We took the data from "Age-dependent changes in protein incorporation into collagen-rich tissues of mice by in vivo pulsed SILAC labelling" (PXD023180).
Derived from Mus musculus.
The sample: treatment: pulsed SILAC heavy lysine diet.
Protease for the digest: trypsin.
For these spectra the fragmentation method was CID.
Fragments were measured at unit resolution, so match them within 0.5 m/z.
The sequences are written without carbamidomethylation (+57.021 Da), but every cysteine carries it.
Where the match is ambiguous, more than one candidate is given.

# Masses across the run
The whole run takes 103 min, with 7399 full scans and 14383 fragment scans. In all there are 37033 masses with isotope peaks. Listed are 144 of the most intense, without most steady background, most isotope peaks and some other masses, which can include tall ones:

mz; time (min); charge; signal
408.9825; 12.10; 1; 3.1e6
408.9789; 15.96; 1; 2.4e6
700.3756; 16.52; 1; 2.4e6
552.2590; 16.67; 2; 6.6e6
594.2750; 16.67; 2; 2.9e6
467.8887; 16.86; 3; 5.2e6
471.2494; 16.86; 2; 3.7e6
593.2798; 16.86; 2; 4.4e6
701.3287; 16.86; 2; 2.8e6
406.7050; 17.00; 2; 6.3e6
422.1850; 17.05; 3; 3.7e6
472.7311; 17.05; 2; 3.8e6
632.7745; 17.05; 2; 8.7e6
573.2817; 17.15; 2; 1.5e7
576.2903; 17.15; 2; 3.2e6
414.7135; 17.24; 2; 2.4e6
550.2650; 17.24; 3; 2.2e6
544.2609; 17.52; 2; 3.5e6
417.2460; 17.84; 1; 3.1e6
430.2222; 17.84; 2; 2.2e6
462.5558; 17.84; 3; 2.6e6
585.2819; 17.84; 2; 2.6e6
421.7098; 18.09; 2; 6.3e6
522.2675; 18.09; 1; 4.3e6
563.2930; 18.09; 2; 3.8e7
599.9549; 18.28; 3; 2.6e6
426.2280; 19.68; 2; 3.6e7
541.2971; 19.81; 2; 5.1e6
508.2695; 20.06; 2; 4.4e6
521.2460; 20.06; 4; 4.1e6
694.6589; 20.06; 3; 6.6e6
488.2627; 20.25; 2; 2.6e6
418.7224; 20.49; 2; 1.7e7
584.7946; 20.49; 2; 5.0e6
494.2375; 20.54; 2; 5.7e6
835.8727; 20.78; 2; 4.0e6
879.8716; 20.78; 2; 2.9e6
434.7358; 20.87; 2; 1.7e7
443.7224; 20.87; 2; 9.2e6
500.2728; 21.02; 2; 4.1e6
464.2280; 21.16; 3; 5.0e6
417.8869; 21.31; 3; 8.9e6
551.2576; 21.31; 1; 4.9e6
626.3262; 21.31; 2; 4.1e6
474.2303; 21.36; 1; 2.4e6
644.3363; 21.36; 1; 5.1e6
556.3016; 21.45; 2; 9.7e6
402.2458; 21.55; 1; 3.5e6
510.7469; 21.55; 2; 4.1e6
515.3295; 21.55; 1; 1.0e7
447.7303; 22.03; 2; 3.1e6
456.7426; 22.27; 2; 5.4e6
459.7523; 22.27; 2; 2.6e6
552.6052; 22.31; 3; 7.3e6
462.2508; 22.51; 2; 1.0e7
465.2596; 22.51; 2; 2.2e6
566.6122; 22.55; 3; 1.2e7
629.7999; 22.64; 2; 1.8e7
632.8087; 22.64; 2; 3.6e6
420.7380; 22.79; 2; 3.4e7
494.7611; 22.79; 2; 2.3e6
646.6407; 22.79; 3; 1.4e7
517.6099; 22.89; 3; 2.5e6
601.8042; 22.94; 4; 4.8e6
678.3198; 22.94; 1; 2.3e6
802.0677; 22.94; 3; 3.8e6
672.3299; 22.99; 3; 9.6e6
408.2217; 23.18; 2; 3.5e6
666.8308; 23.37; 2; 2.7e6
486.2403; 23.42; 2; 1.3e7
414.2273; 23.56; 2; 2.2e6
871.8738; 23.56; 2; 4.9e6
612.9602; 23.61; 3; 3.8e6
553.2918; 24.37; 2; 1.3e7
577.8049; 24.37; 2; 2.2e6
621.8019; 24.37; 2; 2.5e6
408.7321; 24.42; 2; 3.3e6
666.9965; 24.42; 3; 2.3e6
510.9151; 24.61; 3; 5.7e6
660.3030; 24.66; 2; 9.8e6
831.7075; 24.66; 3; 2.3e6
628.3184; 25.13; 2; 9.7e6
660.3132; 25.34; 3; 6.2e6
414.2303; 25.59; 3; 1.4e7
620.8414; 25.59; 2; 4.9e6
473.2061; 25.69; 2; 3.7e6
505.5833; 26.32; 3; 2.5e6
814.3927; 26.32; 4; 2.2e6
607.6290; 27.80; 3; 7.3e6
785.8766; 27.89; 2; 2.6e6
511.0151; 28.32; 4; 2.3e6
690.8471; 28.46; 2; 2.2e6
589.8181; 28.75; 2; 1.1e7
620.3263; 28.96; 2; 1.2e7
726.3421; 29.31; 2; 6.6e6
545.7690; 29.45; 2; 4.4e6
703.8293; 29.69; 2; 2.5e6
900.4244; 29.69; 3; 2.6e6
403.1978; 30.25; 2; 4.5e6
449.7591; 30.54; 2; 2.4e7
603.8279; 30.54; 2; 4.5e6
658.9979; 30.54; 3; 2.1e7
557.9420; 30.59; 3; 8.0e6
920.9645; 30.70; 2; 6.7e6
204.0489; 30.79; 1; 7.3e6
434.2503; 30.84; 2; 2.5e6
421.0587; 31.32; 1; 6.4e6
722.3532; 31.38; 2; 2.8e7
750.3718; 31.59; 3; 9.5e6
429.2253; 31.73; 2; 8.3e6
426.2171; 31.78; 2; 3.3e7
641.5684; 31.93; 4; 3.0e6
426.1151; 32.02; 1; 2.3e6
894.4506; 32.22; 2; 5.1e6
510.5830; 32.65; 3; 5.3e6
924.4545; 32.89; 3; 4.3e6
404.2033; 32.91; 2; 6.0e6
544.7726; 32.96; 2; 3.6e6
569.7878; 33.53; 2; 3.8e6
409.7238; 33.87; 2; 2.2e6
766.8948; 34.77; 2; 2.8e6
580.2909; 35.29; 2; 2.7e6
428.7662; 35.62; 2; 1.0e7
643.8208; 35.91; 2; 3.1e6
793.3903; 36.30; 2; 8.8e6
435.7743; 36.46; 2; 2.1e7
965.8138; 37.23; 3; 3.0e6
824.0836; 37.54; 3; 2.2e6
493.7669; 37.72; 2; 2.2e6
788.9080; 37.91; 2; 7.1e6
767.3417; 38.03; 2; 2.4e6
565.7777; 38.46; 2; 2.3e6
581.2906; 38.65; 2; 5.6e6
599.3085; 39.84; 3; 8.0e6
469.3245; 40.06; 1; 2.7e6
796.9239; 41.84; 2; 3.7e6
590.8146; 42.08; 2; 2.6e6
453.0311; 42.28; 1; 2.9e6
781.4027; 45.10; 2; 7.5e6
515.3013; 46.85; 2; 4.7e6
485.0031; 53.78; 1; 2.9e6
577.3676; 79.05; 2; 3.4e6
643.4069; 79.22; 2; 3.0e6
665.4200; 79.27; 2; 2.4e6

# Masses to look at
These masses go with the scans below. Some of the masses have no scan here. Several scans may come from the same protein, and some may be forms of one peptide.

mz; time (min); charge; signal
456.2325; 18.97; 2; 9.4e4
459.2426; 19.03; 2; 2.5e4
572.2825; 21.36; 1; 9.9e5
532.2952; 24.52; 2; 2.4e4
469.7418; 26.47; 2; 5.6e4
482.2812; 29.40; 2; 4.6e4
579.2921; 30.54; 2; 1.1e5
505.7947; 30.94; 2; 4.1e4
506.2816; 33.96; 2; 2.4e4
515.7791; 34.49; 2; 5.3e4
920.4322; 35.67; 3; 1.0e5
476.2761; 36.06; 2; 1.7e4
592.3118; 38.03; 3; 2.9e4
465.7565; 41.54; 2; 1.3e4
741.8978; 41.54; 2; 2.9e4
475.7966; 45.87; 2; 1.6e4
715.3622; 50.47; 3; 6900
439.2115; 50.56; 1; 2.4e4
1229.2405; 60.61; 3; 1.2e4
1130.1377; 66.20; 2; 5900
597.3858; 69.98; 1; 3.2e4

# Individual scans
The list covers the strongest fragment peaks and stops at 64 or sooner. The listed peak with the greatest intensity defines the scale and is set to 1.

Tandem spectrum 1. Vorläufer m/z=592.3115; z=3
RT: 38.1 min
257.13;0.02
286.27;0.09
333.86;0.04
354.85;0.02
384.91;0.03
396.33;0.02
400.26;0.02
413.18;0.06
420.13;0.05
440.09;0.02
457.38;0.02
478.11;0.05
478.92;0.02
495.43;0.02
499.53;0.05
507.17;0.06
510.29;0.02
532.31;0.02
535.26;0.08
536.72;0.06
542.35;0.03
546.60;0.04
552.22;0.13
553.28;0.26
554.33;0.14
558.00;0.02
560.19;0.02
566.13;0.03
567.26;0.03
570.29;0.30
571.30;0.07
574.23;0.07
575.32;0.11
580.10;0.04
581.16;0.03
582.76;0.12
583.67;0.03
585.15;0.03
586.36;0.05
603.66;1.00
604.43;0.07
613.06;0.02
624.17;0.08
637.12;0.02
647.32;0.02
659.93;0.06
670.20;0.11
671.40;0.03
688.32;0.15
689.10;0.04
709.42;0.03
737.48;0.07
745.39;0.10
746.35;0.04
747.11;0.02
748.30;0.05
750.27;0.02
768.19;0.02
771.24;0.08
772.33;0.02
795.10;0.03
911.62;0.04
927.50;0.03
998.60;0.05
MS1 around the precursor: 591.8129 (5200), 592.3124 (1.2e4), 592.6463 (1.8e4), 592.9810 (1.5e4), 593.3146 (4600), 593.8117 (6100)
Fragment annotation: 542.35 y5, 603.66 y12^2, 659.93 y13^2 +L, 688.32 y14^2 +G, 745.39 y15^2 +N, 286.27 b3 +DGL, 457.38 b5 +NG, 570.29 b6 +L, 553.28 b6-17, 552.22 b6-18 or b12-18^2, 571.30 b6 13C
Peptide matches:
  DGLNGLP[+15.9949]GPIGP[+15.9949]P[+15.9949]GPRGR, low
  DGLNGLP[+15.9949]GPIGPP[+15.9949]GP[+15.9949]RGR, very low

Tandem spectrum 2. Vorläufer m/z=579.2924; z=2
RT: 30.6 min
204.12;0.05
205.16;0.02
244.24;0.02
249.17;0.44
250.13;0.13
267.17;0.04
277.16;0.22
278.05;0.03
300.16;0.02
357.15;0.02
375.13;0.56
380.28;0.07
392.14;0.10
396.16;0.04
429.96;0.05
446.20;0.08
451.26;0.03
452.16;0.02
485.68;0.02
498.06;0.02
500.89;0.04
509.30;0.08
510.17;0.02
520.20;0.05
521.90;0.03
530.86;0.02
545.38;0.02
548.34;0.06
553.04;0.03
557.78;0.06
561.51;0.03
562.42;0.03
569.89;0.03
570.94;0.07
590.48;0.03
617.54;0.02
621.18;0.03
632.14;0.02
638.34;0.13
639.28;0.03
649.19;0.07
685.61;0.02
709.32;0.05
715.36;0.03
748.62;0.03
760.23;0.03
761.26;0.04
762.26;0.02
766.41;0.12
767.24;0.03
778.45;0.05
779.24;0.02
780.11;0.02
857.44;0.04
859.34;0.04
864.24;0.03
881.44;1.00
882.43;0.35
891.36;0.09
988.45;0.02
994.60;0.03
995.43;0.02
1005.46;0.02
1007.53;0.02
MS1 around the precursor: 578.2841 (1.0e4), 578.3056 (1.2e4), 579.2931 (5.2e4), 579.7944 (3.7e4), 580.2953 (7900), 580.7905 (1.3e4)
Fragment annotation: 267.17 y2 +NK[+6.0201], 380.28 y3 +L, 509.30 y4 +E, 638.34 y5 +E, 766.41 y6 +Q, 881.44 y7 +D, 994.60 y8 +I, 277.16 b2 +YI, 392.14 b3 +D, 520.20 b4 +Q, 649.19 b5 +E, 778.45 b6 +E, 891.36 b7 +L, 1005.46 b8 +N, 760.23 b6-18, 761.26 b6-17, 988.45 b8-17, 249.17 a2, 510.17 y4 13C, 639.28 y5 13C, 762.26 b6-17 13C, 767.24 y6 13C, 882.43 y7 13C, 995.43 y8 13C
Peptide matches:
  YIDQEELNK[+6.0201], very high

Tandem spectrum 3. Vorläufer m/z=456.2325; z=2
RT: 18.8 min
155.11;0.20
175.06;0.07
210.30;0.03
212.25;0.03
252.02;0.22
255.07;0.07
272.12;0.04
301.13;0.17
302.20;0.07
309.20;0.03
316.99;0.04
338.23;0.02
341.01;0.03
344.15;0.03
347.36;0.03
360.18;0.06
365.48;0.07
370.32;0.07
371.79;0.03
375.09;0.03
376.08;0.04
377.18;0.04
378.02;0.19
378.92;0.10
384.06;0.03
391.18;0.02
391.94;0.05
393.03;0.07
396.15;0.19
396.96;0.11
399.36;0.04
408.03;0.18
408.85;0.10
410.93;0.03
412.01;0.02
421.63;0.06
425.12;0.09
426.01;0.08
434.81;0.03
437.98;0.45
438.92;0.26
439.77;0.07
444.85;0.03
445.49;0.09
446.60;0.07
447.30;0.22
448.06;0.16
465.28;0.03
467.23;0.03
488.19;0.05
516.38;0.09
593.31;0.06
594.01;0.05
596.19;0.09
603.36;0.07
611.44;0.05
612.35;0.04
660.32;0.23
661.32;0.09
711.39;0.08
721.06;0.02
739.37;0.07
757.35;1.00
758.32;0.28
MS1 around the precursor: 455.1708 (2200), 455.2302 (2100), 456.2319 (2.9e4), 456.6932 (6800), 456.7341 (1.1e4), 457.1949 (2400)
Fragment annotation: 301.13 y3 +PGK, 516.38 y6 +AGS, 603.36 y7 +S, 660.32 y8 +G, 757.35 y9 +P, 155.11 b2 +GP, 252.02 b3 +P, 309.20 b4 +G, 396.15 b5 +S, 467.23 b6 +A, 739.37 y9-18, 593.31 b8-18, 447.30 p-18^2, 661.32 y8 13C, 758.32 y9 13C
Peptide matches:
  GPPGSAGSPGK, very high

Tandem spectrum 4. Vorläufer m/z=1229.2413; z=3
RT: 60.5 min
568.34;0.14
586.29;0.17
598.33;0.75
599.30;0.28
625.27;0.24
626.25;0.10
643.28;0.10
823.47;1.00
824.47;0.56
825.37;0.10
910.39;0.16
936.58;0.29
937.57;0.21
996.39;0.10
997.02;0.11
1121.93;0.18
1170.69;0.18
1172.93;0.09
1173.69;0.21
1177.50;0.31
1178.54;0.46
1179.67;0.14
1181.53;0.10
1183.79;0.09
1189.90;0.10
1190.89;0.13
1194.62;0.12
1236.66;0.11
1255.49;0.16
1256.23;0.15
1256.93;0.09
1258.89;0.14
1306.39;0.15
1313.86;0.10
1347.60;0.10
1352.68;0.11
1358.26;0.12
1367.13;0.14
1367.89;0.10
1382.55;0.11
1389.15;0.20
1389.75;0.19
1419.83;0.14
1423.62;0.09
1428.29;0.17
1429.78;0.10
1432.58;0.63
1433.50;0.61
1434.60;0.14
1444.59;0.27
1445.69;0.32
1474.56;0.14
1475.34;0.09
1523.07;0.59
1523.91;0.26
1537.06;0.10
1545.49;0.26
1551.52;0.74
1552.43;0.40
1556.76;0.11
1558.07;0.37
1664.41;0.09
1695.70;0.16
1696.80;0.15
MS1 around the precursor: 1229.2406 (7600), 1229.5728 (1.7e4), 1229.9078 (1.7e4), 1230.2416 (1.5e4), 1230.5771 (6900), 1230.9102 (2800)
Fragment annotation: 598.33 y5, 823.47 y7 +PQ, 936.58 y8 +L, 1170.69 y10 +SF, 1389.15 y27^2, 586.29 b7, 643.28 b8 +G, 910.39 b11 +PP[+15.9949]G, 1177.50 b14 +PP[+15.9949]G, 1444.59 b17 +PP[+15.9949]G, 1695.70 b20 +PPG, 1258.89 b28^2, 568.34 b7-18, 625.27 b8-18, 1432.58 b31^2 or y12, 599.30 y5 13C, 626.25 b8-18 13C, 824.47 y7 13C, 937.57 y8 13C, 1696.80 b20 13C
Peptide matches:
  TGDSGPAGPP[+15.9949]GPP[+15.9949]GPP[+15.9949]GPPGPPSGGYDFSFLPQPPQEK, very low

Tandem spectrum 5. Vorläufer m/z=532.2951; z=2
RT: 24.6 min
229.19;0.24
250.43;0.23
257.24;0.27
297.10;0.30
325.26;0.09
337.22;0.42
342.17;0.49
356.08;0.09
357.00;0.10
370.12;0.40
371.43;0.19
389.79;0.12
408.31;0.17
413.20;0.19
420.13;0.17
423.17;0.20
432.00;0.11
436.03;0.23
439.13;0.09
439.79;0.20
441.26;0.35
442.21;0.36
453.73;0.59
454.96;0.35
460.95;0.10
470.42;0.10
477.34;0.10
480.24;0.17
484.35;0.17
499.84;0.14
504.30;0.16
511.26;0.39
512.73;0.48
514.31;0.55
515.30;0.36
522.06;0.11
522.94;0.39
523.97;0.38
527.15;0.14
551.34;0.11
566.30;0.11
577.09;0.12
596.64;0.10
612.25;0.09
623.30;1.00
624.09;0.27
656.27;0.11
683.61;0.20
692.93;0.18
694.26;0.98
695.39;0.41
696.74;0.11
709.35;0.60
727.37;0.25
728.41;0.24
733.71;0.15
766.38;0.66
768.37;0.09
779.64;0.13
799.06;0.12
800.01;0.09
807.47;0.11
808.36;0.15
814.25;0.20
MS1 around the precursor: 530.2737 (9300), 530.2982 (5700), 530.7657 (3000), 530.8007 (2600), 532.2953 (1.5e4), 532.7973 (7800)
Fragment annotation: 337.22 y3 +SPK[+6.0201], 408.31 y4 +A, 566.30 y6 +AS, 623.30 y7 +G, 694.26 y8 +A, 807.47 y9 +I, 439.79 y10^2 +A, 257.24 b4, 370.12 b5 +I, 441.26 b6 +A, 656.27 b9 +GAS, 727.37 b10 +A, 480.24 b7-18, 551.34 b8-18, 709.35 b10-18, 229.19 a4, 342.17 a5, 695.39 y8 13C
Peptide matches:
  GAGAIAGASASPK[+6.0201], very high

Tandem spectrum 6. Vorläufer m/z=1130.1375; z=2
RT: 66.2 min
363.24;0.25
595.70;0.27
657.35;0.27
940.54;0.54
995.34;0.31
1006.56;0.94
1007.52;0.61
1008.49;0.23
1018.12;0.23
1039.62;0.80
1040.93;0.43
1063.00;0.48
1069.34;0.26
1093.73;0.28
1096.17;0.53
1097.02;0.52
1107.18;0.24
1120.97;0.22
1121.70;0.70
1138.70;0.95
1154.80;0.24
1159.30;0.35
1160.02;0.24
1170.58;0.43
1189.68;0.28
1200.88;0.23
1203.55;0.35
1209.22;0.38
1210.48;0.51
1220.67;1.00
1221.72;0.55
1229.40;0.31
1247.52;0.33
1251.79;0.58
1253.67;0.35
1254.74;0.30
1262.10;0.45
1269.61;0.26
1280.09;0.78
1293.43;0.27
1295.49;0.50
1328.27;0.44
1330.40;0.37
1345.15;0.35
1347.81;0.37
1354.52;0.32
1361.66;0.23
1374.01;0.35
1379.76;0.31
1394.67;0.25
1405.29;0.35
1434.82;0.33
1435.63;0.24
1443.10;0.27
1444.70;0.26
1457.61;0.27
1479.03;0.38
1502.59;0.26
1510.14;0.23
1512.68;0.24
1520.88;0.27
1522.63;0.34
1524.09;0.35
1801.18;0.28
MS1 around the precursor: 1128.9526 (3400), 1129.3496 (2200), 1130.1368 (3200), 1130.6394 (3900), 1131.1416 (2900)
Fragment annotation: 363.24 y3 +LPK[+6.0201], 1006.56 y9, 1220.67 y11 +VD, 1520.88 y15, 940.54 b10, 1039.62 b11 +V, 1138.70 b12 +V, 1253.67 b13 +D, 1120.97 p-18^2, 1007.52 y9 13C, 1221.72 y11 13C, 1254.74 b13 13C
Peptide matches:
  LLEAQLASGGVVDPVNSVFLPK[+6.0201], high

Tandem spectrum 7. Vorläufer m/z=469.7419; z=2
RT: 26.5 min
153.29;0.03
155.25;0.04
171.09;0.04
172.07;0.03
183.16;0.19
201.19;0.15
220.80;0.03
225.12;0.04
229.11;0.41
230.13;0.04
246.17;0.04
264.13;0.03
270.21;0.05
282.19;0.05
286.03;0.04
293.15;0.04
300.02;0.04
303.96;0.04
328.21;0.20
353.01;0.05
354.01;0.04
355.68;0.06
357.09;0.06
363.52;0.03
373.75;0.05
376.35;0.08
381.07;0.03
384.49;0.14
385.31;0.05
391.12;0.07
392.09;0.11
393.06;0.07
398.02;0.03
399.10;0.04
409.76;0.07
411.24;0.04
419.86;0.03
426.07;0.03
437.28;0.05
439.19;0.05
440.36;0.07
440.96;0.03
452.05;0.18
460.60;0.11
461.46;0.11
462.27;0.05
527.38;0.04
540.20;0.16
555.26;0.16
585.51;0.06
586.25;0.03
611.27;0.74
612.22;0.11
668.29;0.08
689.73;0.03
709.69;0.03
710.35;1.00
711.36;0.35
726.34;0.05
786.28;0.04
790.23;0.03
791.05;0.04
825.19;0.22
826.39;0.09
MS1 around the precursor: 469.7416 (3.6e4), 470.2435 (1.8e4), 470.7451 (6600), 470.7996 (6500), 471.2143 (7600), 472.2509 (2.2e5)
Fragment annotation: 282.19 y2 +EK[+6.0201], 411.24 y3 +E, 540.20 y4 +E, 611.27 y5 +A, 710.35 y6 +V, 229.11 b2 +ID, 328.21 b3 +V, 786.28 b7, 264.13 y2-18, 201.19 a2, 460.60 p-18^2, 612.22 y5 13C, 711.36 y6 13C
Peptide matches:
  IDVAEEEK[+6.0201], very high

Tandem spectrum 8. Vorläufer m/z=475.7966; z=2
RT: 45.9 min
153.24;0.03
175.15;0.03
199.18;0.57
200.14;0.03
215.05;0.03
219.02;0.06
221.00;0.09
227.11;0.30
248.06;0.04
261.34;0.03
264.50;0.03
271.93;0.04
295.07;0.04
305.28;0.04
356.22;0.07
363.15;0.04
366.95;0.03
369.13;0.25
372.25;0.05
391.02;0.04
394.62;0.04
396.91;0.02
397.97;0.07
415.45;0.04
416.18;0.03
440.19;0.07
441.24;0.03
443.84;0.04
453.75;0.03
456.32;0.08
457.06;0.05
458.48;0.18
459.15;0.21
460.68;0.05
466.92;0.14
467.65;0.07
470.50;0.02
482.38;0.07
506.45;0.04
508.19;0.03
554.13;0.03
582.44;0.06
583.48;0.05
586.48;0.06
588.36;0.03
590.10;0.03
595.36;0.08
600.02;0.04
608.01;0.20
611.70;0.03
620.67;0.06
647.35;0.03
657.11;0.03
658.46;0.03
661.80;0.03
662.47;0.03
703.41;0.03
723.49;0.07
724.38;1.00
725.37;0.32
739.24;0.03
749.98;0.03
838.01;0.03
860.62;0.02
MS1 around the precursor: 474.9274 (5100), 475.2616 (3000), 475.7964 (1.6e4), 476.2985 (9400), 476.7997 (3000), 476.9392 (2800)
Fragment annotation: 153.24 y1 +K[+6.0201], 369.13 y3 +SE, 482.38 y4 +L, 595.36 y5 +I, 724.38 y6 +E, 227.11 b2 +LI, 356.22 b3 +E, 582.44 b5 +IL, 199.18 a2, 466.92 p-18^2, 725.37 y6 13C
Peptide matches:
  LIEILSEK[+6.0201], very high

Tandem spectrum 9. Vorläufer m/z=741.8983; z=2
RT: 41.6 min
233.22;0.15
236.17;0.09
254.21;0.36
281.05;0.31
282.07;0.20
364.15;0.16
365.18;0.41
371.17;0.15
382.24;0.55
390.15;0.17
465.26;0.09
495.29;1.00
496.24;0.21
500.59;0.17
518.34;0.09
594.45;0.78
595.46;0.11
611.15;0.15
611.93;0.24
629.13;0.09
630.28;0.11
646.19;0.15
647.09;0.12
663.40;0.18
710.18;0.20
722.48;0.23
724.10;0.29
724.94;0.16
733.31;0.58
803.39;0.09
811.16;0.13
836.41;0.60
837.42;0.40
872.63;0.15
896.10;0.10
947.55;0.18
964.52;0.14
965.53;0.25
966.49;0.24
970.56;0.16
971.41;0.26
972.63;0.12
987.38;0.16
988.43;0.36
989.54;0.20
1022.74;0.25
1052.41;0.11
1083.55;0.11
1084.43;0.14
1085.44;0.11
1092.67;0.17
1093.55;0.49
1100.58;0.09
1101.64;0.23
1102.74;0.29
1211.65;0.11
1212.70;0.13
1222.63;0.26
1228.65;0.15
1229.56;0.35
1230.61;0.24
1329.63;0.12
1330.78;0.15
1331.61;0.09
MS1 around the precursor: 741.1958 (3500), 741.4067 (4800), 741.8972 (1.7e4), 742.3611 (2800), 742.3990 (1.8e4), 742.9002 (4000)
Fragment annotation: 254.21 y2 +TK[+6.0201], 496.24 y4 +LE, 837.42 y7 +NQV, 965.53 y8 +Q, 1093.55 y9 +Q, 1222.63 y10 +E, 611.93 y10^2, 390.15 b3 +FLE, 518.34 b4 +Q, 646.19 b5 +Q, 987.38 b8 +NQV, 1100.58 b9 +L, 1229.56 b10 +E, 236.17 y2-18, 365.18 y3-18, 1083.55 b9-17, 1211.65 b10-18, 233.22 a2, 733.31 p-18^2, 1230.61 b10 13C
Peptide matches:
  FLEQQNQVLETK[+6.0201], very high

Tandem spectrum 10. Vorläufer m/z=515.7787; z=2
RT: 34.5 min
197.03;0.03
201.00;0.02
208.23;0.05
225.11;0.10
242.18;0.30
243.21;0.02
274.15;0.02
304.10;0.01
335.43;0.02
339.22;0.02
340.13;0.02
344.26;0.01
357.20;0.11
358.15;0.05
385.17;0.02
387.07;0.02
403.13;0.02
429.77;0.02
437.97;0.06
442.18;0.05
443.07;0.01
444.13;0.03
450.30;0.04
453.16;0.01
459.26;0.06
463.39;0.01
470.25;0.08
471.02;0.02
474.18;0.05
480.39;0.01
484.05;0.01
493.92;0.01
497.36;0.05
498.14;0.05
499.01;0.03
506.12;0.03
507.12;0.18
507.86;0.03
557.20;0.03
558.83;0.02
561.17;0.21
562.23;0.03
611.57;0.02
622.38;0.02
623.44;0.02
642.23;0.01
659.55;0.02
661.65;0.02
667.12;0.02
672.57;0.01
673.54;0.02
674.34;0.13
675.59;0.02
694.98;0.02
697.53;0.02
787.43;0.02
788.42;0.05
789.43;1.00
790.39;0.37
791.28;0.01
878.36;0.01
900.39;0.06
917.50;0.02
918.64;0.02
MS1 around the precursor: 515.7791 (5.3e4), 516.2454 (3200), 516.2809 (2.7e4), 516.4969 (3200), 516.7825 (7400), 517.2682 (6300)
Fragment annotation: 474.18 y4, 561.17 y5 +S, 674.34 y6 +I, 789.43 y7 +D, 917.50 y8 +Q, 459.26 y8^2, 242.18 b2 +LQ, 357.20 b3 +D, 470.25 b4 +I, 557.20 b5 +S, 900.39 y8-17, 225.11 b2-17, 339.22 b3-18, 562.23 y5 13C, 790.39 y7 13C
Peptide matches:
  LQDISSYAK[+6.0201], very high

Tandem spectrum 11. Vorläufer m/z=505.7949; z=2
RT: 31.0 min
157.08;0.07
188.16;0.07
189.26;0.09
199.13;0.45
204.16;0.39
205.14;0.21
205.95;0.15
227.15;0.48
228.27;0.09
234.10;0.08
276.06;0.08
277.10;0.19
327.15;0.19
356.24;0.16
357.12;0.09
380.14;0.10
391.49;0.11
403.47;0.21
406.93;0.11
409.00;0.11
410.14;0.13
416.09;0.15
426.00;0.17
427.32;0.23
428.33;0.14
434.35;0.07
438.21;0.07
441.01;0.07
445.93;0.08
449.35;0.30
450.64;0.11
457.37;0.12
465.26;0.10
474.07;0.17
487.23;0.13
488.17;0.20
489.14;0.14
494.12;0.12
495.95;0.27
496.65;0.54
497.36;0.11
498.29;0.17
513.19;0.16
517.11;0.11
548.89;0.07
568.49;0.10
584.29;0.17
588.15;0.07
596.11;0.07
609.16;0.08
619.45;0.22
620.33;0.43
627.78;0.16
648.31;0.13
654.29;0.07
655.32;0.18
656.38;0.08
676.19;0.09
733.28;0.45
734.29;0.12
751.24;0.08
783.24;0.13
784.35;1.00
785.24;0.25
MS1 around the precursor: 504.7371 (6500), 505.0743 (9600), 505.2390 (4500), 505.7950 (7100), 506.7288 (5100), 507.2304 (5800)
Fragment annotation: 327.15 y3 +SSK[+6.0201], 513.19 y5 +SV, 584.29 y6 +A, 655.32 y7 +A, 784.35 y8 +E, 449.35 y9^2 +L, 227.15 b2 +LL, 356.24 b3 +E, 427.32 b4 +A, 498.29 b5 +A, 199.13 a2, 496.65 p-18^2, 656.38 y7 13C, 785.24 y8 13C
Peptide matches:
  LLEAASVSSK[+6.0201], very high

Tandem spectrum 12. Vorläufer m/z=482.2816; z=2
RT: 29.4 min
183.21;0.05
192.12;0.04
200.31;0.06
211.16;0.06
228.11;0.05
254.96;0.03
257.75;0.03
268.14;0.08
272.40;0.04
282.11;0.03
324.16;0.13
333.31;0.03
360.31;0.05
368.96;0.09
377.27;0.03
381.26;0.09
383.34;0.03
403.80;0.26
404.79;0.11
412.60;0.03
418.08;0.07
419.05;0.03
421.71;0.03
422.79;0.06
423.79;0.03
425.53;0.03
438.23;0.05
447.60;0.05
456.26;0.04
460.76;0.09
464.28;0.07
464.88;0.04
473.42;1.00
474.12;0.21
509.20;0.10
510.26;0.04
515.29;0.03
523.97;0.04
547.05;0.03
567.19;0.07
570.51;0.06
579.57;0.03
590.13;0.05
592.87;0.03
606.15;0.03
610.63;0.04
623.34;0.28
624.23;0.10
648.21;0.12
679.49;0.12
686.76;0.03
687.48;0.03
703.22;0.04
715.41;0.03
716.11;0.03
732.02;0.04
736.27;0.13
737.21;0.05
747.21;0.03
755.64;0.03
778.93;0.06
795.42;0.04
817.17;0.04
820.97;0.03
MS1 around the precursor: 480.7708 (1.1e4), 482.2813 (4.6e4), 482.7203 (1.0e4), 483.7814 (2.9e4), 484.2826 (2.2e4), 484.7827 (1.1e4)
Fragment annotation: 268.14 y2 +DK[+6.0201], 381.26 y3 +I, 509.20 y4 +Q, 623.34 y5 +N, 736.27 y6 +L, 368.96 y6^2, 228.11 b2 +QV, 211.16 b2-17, 324.16 b3-17, 438.23 b4-17, 473.42 p-18^2, 510.26 y4 13C, 624.23 y5 13C, 737.21 y6 13C
Peptide matches:
  QVLNQIDK[+6.0201], very high

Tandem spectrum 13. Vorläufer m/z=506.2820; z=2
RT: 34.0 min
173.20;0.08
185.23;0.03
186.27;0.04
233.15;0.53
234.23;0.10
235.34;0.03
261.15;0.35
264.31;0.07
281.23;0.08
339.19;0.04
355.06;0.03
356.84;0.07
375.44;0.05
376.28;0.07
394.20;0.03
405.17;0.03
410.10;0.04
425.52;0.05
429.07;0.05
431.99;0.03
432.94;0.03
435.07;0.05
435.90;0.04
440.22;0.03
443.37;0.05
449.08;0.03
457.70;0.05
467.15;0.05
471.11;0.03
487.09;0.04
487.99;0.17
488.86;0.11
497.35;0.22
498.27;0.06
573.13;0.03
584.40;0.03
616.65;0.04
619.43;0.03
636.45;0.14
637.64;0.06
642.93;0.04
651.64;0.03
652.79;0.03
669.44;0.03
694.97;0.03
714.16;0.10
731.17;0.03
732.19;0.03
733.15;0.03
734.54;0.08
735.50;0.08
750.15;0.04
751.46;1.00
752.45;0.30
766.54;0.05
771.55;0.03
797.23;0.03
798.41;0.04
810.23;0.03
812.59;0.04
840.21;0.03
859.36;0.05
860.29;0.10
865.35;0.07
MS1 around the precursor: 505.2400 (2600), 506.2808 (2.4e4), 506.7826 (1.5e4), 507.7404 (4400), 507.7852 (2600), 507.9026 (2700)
Fragment annotation: 281.23 y2 +QK[+6.0201], 636.45 y5 +QNL, 751.46 y6 +D, 261.15 b2 +FL, 619.43 y5-17, 233.15 a2, 497.35 p-18^2, 637.64 y5 13C, 752.45 y6 13C
Peptide matches:
  FLDQNLQK[+6.0201], very high

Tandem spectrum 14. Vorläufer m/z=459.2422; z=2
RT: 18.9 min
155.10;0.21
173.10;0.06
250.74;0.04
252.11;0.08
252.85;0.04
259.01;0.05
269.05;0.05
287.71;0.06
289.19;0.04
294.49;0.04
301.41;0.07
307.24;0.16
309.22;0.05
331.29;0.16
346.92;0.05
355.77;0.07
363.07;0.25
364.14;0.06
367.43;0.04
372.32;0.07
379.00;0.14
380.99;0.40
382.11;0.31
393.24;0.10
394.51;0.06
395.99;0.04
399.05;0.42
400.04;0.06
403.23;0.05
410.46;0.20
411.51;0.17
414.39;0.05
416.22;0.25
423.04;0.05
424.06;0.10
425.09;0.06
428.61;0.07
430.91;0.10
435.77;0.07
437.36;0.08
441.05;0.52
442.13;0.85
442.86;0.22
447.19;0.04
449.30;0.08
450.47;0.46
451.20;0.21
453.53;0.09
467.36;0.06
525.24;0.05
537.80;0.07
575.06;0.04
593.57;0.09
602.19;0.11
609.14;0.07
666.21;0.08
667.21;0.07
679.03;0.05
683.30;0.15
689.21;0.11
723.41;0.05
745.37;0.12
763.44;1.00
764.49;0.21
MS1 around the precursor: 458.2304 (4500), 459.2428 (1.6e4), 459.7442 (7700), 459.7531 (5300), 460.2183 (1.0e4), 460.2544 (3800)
Compared with scan 3, this peptide measures about 6.02 Da heavier. The peaks in common include that scan's b2, b3, b4 and b6. Shifted by that mass: that scan's y3 to 307.24, y8 to 666.21, y9 to 763.44.
Fragment annotation: 307.24 y3 +PGK[+6.0201], 451.20 y5 +GS, 666.21 y8 +GSA, 763.44 y9 +P, 430.91 y10^2 +P, 155.10 b2 +GP, 252.11 b3 +P, 309.22 b4 +G, 467.36 b6 +SA, 289.19 y3-18, 745.37 y9-18, 449.30 b6-18, 450.47 p-18^2, 764.49 y9 13C
Peptide matches:
  GPPGSAGSPGK[+6.0201], very high

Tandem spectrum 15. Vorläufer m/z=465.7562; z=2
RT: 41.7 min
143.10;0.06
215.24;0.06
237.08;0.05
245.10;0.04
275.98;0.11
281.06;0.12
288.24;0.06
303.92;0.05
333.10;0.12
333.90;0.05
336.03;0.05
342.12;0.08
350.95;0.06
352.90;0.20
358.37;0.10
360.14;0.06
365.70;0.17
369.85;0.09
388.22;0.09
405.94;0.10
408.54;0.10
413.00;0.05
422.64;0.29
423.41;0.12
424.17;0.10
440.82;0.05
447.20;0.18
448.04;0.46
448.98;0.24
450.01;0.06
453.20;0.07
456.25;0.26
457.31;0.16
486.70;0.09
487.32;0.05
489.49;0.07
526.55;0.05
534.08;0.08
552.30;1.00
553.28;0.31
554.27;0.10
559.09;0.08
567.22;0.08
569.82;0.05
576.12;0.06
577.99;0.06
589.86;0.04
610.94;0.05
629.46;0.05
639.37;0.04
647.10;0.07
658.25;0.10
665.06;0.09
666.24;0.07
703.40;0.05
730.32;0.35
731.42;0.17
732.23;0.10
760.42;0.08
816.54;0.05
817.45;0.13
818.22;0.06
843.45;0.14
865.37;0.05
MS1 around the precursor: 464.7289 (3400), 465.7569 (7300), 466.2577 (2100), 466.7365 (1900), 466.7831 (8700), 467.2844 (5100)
Fragment annotation: 817.45 y7, 447.20 b4, 143.10 a2
Peptide matches:
  LGIYEAMK[+6.0201], moderate

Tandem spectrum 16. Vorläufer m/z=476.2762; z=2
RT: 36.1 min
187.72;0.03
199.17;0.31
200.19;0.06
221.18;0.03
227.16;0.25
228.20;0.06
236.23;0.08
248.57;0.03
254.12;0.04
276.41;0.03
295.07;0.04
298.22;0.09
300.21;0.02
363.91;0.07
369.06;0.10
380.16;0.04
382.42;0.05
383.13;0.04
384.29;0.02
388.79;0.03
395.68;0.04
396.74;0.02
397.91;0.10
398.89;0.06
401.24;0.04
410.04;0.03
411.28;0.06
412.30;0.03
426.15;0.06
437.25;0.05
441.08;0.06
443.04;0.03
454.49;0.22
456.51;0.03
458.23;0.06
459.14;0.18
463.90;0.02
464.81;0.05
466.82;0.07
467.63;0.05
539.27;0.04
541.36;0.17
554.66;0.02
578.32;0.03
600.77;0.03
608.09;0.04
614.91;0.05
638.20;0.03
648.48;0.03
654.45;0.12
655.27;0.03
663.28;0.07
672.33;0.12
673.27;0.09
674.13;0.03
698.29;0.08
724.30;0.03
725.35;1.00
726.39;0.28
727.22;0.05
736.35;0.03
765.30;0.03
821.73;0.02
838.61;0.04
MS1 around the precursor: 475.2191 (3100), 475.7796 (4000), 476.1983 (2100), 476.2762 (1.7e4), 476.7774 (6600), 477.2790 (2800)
Fragment annotation: 254.12 y2 +TK[+6.0201], 369.06 y3 +D, 426.15 y4 +G, 541.36 y5 +D, 654.45 y6 +L, 725.35 y7 +A, 227.16 b2 +II, 298.22 b3 +A, 411.28 b4 +L, 698.29 b7 +DGD, 199.17 a2, 655.27 y6 13C, 726.39 y7 13C
Peptide matches:
  IIALDGDTK[+6.0201], very high

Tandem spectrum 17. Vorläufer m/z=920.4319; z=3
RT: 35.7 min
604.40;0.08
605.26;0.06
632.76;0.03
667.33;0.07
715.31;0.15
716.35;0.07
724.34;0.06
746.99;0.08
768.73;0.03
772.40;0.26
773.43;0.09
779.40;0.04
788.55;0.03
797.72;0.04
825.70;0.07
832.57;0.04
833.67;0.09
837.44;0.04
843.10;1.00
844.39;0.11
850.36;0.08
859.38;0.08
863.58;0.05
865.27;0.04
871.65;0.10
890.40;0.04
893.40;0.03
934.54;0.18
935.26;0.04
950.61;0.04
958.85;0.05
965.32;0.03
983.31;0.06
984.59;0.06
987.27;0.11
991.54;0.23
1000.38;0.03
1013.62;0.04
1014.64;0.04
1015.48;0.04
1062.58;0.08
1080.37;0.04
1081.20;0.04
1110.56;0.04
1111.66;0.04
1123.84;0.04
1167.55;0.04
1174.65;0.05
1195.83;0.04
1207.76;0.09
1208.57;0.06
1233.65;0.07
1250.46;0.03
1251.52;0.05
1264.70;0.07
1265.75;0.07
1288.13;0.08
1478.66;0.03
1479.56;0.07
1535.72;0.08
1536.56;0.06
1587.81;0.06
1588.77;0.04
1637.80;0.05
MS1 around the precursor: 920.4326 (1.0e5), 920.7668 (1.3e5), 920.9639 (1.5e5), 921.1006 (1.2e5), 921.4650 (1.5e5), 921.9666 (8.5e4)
Fragment annotation: 715.31 y7, 772.40 y8 +G, 843.10 y9 +A, 1013.62 y11 +GL, 1110.56 y12 +P, 1207.76 y13 +P, 604.40 y13^2, 746.99 y16^2 +PMG, 987.27 y21^2, 1195.83 y26^2, 1000.38 b11, 871.65 y19-18^2, 716.35 y7 13C, 773.43 y8 13C, 1111.66 y12 13C, 1208.57 y13 13C
Peptide matches:
  QGPSGSSGERGPP[+15.9949]GPMGPPGLAGPP[+15.9949]GESGR, very low

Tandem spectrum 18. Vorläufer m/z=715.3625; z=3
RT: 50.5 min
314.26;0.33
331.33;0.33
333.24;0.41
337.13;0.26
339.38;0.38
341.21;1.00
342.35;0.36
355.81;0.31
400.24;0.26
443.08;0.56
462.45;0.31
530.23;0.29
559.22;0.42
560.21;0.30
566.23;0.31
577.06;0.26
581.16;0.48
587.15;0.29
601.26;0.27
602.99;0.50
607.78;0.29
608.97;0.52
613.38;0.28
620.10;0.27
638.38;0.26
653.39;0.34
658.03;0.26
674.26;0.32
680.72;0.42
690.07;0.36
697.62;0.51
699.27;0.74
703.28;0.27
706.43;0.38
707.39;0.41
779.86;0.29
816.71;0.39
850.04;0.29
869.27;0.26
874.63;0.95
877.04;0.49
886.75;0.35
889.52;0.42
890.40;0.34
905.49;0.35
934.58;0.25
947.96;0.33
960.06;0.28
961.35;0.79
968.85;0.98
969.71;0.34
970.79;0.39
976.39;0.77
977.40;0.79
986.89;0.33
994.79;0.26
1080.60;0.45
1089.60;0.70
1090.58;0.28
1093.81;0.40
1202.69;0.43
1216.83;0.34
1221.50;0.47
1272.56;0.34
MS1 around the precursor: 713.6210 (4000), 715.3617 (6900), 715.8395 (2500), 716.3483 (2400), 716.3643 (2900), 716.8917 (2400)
Fragment annotation: 337.13 y3 +SPK[+6.0201], 587.15 y5 +LH, 961.35 y9, 674.26 y13^2, 968.85 y19^2, 443.08 b4, 779.86 b16^2, 947.96 b19^2 +LHS
Peptide matches:
  HAFSPVASVESASGETLHSPK[+6.0201], very high

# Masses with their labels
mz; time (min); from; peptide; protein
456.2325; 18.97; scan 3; GPPGSAGSPGK; Col1a1
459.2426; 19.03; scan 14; GPPGSAGSPGK[+6.0201]; Col1a1
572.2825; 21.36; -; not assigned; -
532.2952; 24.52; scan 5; GAGAIAGASASPK[+6.0201]; Dsp
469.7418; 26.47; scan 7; IDVAEEEK[+6.0201]; Tnni2
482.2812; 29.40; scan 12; QVLNQIDK[+6.0201]; Ahsg
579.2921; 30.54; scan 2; YIDQEELNK[+6.0201]; Hsp90ab1 (or a close relative)
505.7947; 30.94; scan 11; LLEAASVSSK[+6.0201]; Dsp
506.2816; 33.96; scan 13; FLDQNLQK[+6.0201]; Dsp
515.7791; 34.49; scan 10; LQDISSYAK[+6.0201]; Dsp
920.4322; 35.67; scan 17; QGPSGSSGERGPP[+15.9949]GPMGPPGLAGPP[+15.9949]GESGR (only a guess); Col1a1, if the peptide is right
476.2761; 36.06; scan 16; IIALDGDTK[+6.0201]; Tkt
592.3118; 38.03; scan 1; DGLNGLP[+15.9949]GPIGP[+15.9949]P[+15.9949]GPRGR (uncertain); Col1a1, if the peptide is right
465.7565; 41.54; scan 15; LGIYEAMK[+6.0201] (uncertain); Dsp, if the peptide is right
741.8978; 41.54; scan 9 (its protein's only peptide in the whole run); FLEQQNQVLETK[+6.0201]; Krt72 (or a close relative) (rests on one peptide)
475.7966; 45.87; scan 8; LIEILSEK[+6.0201]; Rrbp1
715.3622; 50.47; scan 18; HAFSPVASVESASGETLHSPK[+6.0201]; Ahsg
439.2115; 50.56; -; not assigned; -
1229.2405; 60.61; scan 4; TGDSGPAGPP[+15.9949]GPP[+15.9949]GPP[+15.9949]GPPGPPSGGYDFSFLPQPPQEK (only a guess); Col1a1, if the peptide is right
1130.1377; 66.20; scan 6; LLEAQLASGGVVDPVNSVFLPK[+6.0201]; Dsp
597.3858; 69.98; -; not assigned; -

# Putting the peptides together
- Scans 5, 6, 10, 11 and 13: 5 peptides of Desmoplakin (Dsp, E9Q557). These scans cover residues 1069-1076, 2026-2038, 2136-2157, 2776-2784 and 2814-2823 of its 2883 residues. Scan 15 may belong here too.
- Scans 12 and 18: 2 peptides of Alpha-2-HS-glycoprotein (Ahsg, P29699). These scans cover residues 58-65 and 302-322 of its 345 residues.